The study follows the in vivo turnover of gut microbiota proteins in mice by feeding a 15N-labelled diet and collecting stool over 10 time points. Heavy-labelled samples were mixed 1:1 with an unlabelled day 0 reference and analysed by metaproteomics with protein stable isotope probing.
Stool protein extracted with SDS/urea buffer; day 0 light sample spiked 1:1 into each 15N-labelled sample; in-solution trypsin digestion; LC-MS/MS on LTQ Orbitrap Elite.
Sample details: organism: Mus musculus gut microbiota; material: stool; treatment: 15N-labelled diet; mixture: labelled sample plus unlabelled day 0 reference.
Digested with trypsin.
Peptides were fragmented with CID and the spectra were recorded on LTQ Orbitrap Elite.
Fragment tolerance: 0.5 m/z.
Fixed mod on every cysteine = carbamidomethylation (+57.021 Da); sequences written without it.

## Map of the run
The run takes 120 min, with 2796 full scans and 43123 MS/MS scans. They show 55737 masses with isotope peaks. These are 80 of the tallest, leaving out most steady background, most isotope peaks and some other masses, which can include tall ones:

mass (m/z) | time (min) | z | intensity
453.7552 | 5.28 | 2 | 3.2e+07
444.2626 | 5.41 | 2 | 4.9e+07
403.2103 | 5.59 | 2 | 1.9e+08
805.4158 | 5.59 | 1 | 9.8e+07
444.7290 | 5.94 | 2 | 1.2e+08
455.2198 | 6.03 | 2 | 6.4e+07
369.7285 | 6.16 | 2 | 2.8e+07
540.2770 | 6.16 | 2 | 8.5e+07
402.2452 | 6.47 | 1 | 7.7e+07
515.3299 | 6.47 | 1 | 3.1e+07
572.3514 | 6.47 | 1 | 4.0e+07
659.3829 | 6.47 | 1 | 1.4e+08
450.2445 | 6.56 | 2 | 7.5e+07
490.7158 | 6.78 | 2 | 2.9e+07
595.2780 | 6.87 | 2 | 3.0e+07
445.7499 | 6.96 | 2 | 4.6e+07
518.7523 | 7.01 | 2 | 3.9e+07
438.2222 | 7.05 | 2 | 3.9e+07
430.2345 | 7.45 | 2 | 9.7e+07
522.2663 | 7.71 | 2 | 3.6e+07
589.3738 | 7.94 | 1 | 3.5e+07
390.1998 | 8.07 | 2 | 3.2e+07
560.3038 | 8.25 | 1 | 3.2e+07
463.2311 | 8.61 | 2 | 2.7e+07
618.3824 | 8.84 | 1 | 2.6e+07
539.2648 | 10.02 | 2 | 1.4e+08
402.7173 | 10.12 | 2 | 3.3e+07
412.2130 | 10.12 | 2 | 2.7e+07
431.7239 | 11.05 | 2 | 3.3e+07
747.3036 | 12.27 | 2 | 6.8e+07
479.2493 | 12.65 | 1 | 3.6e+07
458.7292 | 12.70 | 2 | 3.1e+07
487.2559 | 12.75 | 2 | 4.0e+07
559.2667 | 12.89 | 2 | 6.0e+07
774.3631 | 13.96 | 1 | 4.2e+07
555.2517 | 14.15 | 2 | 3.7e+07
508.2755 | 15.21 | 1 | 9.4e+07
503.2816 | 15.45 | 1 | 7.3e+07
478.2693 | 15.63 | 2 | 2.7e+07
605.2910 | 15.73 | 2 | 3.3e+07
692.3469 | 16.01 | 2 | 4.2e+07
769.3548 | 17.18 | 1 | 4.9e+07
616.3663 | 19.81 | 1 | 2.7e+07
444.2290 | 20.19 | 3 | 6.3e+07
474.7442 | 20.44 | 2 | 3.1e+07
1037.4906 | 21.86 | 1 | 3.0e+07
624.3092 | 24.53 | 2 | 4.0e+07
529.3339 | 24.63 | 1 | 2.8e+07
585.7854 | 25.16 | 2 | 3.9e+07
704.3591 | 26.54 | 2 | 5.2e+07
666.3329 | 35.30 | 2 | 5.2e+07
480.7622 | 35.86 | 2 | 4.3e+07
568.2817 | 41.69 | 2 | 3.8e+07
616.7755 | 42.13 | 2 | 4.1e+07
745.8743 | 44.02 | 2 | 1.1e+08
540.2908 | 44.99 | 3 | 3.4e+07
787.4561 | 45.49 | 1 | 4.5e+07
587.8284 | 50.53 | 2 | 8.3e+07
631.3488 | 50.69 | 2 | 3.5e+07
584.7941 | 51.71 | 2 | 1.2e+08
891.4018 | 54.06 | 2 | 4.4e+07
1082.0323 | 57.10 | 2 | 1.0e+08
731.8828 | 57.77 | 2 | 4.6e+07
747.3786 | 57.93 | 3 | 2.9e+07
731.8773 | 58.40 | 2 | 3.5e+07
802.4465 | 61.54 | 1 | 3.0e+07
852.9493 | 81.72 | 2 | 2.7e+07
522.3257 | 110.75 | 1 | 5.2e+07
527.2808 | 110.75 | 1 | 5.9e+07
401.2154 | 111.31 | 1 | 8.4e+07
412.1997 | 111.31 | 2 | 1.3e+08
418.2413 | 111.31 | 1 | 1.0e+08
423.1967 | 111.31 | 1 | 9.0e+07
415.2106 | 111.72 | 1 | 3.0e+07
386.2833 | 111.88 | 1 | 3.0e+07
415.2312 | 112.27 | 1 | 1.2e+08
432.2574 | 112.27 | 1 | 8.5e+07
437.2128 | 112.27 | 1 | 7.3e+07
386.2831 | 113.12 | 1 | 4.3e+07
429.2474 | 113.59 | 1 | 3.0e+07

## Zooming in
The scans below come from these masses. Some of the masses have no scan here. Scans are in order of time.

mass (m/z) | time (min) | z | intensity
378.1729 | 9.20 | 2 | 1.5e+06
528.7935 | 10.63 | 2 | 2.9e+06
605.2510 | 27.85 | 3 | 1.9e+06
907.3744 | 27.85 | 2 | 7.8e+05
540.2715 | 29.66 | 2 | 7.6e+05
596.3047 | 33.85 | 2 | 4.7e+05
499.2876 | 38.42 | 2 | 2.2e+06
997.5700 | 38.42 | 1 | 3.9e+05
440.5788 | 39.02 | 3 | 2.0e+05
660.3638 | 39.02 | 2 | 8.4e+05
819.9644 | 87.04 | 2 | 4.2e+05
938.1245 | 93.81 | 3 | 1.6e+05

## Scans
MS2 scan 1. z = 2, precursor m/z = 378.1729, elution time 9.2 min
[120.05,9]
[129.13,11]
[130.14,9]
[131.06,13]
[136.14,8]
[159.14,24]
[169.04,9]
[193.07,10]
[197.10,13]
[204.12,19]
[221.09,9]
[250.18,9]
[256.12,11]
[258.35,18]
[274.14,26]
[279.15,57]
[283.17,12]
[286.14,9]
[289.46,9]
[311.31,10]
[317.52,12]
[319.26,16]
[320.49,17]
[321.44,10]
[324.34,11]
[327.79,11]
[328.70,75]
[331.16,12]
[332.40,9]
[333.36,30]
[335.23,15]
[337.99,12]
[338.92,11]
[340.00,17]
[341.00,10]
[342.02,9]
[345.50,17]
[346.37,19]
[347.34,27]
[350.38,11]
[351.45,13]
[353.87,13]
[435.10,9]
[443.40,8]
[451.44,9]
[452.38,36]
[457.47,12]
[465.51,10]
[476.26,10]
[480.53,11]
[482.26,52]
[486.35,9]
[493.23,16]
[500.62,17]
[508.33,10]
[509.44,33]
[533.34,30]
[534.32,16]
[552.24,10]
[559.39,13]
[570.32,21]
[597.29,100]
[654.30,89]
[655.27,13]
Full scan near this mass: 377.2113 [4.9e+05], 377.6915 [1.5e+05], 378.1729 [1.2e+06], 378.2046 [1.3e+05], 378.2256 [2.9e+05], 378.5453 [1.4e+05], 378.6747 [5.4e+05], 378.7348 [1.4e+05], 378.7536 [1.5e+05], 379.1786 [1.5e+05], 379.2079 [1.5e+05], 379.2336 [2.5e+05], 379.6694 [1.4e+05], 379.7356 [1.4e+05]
Proposed peptide: TGDFMGK [99%]
Matched peaks: imm. F = 120.05; y(1)-H2O = 129.13; a(2) = 131.06; b(2) = 159.14; y(2) = 204.12; b(3)-H2O = 256.12; b(3) = 274.14; y(3) = 335.23; y(4) = 482.26; b(5) = 552.24; y(5) = 597.29; y(6) = 654.30; y(6) iso1 = 655.27

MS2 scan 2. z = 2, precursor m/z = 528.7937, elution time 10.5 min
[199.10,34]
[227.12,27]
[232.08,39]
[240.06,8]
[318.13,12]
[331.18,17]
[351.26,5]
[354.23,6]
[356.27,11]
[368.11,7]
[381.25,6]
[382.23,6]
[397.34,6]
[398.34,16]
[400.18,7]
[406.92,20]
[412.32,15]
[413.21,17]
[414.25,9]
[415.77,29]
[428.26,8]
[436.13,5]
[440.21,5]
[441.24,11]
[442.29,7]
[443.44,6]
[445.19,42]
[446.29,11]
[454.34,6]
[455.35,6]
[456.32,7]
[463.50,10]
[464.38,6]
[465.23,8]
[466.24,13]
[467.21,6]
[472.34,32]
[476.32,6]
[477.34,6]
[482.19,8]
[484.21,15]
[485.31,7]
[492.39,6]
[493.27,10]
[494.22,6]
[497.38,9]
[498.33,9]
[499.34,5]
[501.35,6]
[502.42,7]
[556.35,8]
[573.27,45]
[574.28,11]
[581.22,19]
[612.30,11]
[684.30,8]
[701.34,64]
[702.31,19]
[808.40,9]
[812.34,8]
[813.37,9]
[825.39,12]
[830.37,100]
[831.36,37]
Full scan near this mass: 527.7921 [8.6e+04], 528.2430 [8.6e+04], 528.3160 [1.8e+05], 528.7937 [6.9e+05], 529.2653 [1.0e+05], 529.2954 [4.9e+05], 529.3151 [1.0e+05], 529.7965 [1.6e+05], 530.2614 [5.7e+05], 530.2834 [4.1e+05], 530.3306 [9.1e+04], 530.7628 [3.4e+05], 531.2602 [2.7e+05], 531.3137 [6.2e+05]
Proposed peptide: LLEQQNVGR [99%]
Matched peaks: a(2) = 199.10; b(2) = 227.12; y(2) = 232.08; y(3) = 331.18; y(6) 2+ = 351.26; b(3) = 356.27; y(7) 2+ = 415.77; y(4) = 445.19; y(4) iso1 = 446.29; b(4)-H2O = 466.24; y(8) 2+ = 472.34; b(4) = 484.21; y(5) = 573.27; y(5) iso1 = 574.28; b(5) = 612.30; y(6)-NH3 = 684.30; y(6) = 701.34; y(6) iso1 = 702.31; b(7)-NH3 = 808.40; y(7)-H2O = 812.34; y(7)-NH3 = 813.37; b(7) = 825.39; y(7) = 830.37; y(7) iso1 = 831.36

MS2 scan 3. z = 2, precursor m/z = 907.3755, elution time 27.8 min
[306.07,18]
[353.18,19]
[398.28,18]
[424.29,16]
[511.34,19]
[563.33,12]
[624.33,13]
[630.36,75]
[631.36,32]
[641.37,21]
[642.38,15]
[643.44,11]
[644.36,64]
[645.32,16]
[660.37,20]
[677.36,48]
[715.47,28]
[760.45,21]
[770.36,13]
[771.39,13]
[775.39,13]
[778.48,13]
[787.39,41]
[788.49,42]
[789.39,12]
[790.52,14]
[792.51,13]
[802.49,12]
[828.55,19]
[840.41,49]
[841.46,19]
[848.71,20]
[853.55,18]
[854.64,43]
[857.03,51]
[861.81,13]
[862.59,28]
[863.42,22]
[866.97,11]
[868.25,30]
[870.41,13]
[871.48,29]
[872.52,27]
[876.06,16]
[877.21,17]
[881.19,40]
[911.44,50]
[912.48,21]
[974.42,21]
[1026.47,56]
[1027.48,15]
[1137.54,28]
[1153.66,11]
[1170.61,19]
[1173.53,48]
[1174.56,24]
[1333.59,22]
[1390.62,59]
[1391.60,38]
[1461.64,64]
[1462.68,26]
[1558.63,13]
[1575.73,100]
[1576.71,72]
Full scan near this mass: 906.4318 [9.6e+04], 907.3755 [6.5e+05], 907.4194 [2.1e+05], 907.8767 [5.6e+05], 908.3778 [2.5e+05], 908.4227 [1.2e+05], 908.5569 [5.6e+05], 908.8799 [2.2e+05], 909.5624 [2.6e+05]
Proposed peptide: THNAGCFDAYNQEMR [99%]
Matched peaks: y(2) = 306.07; b(3) = 353.18; b(4) = 424.29; y(4) = 563.33; b(6)-NH3 = 624.33; b(6) = 641.37; y(5)-NH3 = 660.37; y(5) = 677.36; b(7)-H2O = 770.36; y(13) 2+ or b(7) = 788.49; y(6) = 840.41; y(6) iso1 = 841.46; y(14) 2+ = 857.03; y(7) = 911.44; y(7) iso1 = 912.48; b(9) = 974.42; y(8) = 1026.47; y(8) iso1 = 1027.48; b(10) = 1137.54; y(9) = 1173.53; y(9) iso1 = 1174.56; y(10) = 1333.59; y(11) = 1390.62; y(11) iso1 = 1391.60; y(12) = 1461.64; y(12) iso1 = 1462.68; y(13)-NH3 = 1558.63; y(13) = 1575.73; y(13) iso1 = 1576.71

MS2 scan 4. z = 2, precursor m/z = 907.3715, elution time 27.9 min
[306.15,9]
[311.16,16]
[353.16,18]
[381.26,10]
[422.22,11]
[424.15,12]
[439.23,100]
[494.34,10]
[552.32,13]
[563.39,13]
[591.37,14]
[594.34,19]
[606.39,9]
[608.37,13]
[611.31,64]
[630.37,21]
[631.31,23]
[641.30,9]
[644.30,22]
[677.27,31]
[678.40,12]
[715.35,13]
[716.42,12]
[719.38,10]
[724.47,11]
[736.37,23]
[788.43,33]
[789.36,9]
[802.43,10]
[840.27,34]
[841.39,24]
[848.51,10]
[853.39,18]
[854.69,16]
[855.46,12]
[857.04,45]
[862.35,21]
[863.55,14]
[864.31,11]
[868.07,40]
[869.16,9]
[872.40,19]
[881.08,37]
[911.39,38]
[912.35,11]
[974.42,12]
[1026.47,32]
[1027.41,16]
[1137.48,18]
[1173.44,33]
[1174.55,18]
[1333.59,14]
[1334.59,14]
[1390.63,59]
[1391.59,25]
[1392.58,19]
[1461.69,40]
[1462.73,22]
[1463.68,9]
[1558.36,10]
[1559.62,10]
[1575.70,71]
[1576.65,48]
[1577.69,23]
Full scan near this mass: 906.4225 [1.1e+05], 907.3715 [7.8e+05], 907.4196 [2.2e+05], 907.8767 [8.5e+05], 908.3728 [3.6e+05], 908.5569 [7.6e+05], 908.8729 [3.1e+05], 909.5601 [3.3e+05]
Same precursor as scan 3 and at about the same time. The peaks in common include scan 3's y(7), y(8), y(9), y(10), y(11), y(12), y(13) and y(14) 2+.
Proposed peptide: THNAGCFDAYNQEMR [99%]
Matched peaks: y(2) = 306.15; b(3) = 353.16; b(4) = 424.15; y(4) = 563.39; b(6) = 641.30; y(5) = 677.27; y(5) iso1 = 678.40; b(7) or y(13) 2+ = 788.43; y(6) = 840.27; y(6) iso1 = 841.39; y(14) 2+ = 857.04; y(7) = 911.39; y(7) iso1 = 912.35; b(9) = 974.42; y(8) = 1026.47; y(8) iso1 = 1027.41; b(10) = 1137.48; y(9) = 1173.44; y(9) iso1 = 1174.55; y(10) = 1333.59; y(10) iso1 = 1334.59; y(11) = 1390.63; y(11) iso1 = 1391.59; y(12) = 1461.69; y(12) iso1 = 1462.73; y(13) = 1575.70; y(13) iso1 = 1576.65

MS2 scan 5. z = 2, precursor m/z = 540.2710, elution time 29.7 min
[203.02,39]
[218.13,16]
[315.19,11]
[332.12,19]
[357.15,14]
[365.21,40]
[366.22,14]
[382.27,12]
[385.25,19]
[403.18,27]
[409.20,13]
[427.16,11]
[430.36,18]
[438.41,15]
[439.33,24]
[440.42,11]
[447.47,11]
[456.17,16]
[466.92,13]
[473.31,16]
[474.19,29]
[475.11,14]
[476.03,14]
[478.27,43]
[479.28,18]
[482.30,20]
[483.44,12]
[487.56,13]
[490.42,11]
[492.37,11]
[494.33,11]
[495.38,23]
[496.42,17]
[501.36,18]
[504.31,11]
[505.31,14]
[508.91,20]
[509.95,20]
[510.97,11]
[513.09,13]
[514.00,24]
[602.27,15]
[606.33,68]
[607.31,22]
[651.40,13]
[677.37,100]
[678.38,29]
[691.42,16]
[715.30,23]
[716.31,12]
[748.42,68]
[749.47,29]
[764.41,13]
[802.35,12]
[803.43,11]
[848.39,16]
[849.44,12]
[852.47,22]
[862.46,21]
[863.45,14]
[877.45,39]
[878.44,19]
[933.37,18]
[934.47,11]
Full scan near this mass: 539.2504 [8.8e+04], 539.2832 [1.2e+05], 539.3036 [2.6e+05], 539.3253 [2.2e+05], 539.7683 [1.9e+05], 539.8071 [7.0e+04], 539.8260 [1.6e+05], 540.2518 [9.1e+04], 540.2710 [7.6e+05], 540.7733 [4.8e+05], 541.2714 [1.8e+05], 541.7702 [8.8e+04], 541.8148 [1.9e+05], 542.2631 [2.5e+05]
Proposed peptide: SDEAAQIFAK [99%]
Matched peaks: b(2) = 203.02; y(2) = 218.13; b(3) = 332.12; y(3) = 365.21; y(3) iso1 = 366.22; b(4) = 403.18; y(8) 2+ = 439.33; b(5)-H2O = 456.17; b(5) = 474.19; y(4) = 478.27; y(4) iso1 = 479.28; b(6) = 602.27; y(5) = 606.33; y(5) iso1 = 607.31; y(6) = 677.37; y(6) iso1 = 678.38; b(7) = 715.30; b(7) iso1 = 716.31; y(7) = 748.42; y(7) iso1 = 749.47; b(8) = 862.46; b(8) iso1 = 863.45; y(8) = 877.45; y(8) iso1 = 878.44; b(9) = 933.37; b(9) iso1 = 934.47

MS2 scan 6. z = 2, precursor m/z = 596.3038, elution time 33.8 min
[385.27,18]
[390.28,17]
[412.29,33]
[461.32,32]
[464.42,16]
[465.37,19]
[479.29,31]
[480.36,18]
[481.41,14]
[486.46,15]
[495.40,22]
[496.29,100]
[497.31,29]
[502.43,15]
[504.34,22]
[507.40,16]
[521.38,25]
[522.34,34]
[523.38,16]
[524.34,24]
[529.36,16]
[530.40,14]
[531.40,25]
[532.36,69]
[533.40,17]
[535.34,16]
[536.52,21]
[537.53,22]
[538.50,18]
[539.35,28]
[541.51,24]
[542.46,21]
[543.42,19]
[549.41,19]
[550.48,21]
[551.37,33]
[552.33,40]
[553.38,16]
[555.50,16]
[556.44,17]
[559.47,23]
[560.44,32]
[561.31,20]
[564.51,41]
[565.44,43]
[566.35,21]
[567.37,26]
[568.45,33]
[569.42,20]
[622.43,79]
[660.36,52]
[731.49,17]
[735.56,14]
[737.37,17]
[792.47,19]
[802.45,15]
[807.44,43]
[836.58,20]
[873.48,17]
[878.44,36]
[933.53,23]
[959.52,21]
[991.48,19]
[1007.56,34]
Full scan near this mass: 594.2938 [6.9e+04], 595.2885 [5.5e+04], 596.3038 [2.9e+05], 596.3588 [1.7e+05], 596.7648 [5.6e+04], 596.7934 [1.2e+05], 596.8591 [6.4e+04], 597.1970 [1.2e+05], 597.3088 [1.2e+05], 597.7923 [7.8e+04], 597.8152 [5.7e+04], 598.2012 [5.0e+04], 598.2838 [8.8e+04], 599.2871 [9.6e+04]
Proposed peptide: ALEAFQAAAN[Deamidated]GK [95%]
Matched peaks: b(4) = 385.27; y(4) = 390.28; y(5) = 461.32; a(5) or y(10) 2+ = 504.34; y(6) or b(5) = 532.36; y(7) = 660.36; b(7) = 731.49; b(8) = 802.45; y(8) = 807.44; b(9) = 873.48; y(9) = 878.44; y(10) = 1007.56

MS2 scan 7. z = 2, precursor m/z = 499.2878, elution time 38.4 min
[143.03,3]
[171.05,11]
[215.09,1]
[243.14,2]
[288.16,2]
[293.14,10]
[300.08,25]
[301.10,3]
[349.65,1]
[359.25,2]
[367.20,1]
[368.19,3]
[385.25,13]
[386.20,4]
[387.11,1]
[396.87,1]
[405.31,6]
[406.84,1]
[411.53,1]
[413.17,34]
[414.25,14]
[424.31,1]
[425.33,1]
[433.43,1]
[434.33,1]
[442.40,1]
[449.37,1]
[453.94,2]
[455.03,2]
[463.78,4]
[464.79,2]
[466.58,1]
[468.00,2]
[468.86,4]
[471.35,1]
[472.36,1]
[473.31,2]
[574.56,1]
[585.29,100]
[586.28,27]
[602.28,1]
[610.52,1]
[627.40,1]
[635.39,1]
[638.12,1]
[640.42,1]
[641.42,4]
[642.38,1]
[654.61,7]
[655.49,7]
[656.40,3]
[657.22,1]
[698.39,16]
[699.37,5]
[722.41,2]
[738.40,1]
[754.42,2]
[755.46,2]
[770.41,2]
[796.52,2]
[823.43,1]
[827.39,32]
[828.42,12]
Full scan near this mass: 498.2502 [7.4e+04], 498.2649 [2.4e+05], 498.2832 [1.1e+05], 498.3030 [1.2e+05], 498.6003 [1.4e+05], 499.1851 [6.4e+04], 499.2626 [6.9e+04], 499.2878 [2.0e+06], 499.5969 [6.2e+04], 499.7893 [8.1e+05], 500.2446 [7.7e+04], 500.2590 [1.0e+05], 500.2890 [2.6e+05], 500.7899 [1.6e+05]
Proposed peptide: AVEIPEAIR [95%]
Matched peaks: a(2) = 143.03; b(2) = 171.05; y(5) 2+ = 293.14; b(3) = 300.08; a(4) = 385.25; y(7)-H2O 2+ = 405.31; b(4) = 413.17; y(8) 2+ = 463.78; y(5) = 585.29; y(5) iso1 = 586.28; y(6) = 698.39; y(6) iso1 = 699.37; y(7) = 827.39; y(7) iso1 = 828.42

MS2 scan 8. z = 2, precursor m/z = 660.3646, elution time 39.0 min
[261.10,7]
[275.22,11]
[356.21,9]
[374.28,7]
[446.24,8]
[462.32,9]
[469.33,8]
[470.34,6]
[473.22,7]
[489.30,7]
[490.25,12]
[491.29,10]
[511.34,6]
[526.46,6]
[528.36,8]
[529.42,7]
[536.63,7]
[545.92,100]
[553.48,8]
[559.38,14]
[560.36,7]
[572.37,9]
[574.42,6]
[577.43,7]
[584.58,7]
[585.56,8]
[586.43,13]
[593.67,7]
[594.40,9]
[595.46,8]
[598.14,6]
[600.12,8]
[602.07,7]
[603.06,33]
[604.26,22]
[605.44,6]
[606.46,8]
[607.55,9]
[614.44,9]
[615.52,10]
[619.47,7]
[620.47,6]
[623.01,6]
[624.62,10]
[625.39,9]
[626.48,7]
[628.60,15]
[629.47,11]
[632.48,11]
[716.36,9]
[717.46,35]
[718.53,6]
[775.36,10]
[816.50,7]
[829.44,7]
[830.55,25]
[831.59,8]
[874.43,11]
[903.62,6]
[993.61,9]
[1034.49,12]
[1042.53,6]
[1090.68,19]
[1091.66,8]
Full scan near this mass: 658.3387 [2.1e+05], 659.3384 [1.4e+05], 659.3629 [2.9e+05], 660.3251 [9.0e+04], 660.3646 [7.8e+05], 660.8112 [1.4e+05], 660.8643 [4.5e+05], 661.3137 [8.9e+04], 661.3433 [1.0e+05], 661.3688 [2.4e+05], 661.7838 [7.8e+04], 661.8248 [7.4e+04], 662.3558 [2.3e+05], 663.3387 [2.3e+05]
Proposed peptide: DNPYILITDKK [99%]
Matched peaks: y(2) = 275.22; b(4)-NH3 = 473.22; b(4) = 490.25; y(4) = 491.29; y(9) 2+ = 545.92; y(10) 2+ = 603.06; b(6) = 716.36; y(6) = 717.46; y(6) iso1 = 718.53; b(7) = 829.44; y(7) = 830.55; y(7) iso1 = 831.59; y(8) = 993.61; y(9) = 1090.68; y(9) iso1 = 1091.66

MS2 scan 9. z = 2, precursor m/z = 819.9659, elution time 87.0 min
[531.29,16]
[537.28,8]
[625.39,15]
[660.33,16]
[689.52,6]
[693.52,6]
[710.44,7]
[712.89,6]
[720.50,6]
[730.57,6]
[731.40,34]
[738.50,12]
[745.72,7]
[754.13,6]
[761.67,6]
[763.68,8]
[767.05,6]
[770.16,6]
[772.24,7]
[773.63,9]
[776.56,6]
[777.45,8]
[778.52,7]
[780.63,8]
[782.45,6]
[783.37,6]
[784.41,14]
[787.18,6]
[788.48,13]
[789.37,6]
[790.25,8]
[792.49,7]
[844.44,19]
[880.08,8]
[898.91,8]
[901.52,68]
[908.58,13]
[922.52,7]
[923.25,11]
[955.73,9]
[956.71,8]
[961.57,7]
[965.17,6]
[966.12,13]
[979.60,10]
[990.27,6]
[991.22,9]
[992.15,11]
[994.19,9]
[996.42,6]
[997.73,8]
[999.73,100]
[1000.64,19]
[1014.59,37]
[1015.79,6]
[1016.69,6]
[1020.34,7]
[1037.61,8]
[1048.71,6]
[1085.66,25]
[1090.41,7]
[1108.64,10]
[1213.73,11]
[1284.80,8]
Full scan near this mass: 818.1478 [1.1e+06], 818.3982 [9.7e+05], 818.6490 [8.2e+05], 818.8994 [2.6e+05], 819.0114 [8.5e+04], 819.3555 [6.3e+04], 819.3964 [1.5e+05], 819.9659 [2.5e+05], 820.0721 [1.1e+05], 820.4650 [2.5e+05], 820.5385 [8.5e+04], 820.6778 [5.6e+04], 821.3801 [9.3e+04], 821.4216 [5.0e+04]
Proposed peptide: IGIAAQALGIAEGALDR [99%]
Matched peaks: y(5) = 531.29; b(6)-NH3 = 537.28; b(7) = 625.39; y(6) = 660.33; a(8) = 710.44; b(8)-H2O = 720.50; y(7) = 731.40; b(8) = 738.50; b(9)-H2O = 777.45; y(8) = 844.44; y(9) = 901.52; b(10) = 908.58; b(11)-H2O = 961.57; b(11) = 979.60; y(10) = 1014.59; y(11) = 1085.66; b(12) = 1108.64; y(12) = 1213.73; y(13) = 1284.80

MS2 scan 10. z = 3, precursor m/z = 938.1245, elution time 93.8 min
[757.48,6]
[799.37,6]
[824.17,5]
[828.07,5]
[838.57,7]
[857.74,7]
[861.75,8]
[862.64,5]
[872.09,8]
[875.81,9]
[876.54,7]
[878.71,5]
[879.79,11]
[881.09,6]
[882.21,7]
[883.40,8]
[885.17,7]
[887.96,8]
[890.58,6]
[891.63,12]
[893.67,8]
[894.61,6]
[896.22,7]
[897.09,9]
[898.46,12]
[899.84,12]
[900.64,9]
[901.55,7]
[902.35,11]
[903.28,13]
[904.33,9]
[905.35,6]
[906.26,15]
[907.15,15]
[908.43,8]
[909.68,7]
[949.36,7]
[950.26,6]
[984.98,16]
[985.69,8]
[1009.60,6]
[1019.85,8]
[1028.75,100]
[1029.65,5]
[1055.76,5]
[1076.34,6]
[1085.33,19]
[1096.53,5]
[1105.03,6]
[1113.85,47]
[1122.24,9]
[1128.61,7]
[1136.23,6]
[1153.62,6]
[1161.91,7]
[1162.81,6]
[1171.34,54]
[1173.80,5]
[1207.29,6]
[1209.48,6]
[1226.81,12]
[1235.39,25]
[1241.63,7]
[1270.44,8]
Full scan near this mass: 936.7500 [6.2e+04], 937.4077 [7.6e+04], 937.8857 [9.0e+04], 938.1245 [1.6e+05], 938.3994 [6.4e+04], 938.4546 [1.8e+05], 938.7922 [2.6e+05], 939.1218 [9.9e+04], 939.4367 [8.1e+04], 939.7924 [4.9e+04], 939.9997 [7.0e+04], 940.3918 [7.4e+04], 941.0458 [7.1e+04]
Proposed peptide: SANAQDGISAVQTAEGALTEVHDMLQR [99%]
Matched peaks: b(8) = 757.48; y(6) = 799.37; b(19) 2+ = 893.67; y(7) = 898.46; y(16) 2+ = 899.84; y(18) 2+ = 984.98; y(19) 2+ = 1028.75; y(20) 2+ = 1085.33; y(21) 2+ = 1113.85; y(9) = 1128.61; y(22) 2+ = 1171.34; y(23) 2+ = 1235.39; y(10) = 1241.63

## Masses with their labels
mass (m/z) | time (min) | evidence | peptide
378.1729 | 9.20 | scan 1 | TGDFMGK
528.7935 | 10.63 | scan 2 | LLEQQNVGR
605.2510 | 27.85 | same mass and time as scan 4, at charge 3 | THNAGCFDAYNQEMR
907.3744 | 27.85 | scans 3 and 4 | THNAGCFDAYNQEMR
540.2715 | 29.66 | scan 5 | SDEAAQIFAK
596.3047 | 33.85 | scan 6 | ALEAFQAAAN[Deamidated]GK
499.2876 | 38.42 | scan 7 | AVEIPEAIR
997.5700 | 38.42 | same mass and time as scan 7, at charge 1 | AVEIPEAIR
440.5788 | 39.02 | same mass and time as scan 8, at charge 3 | DNPYILITDKK
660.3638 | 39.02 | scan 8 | DNPYILITDKK
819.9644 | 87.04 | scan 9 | IGIAAQALGIAEGALDR
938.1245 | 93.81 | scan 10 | SANAQDGISAVQTAEGALTEVHDMLQR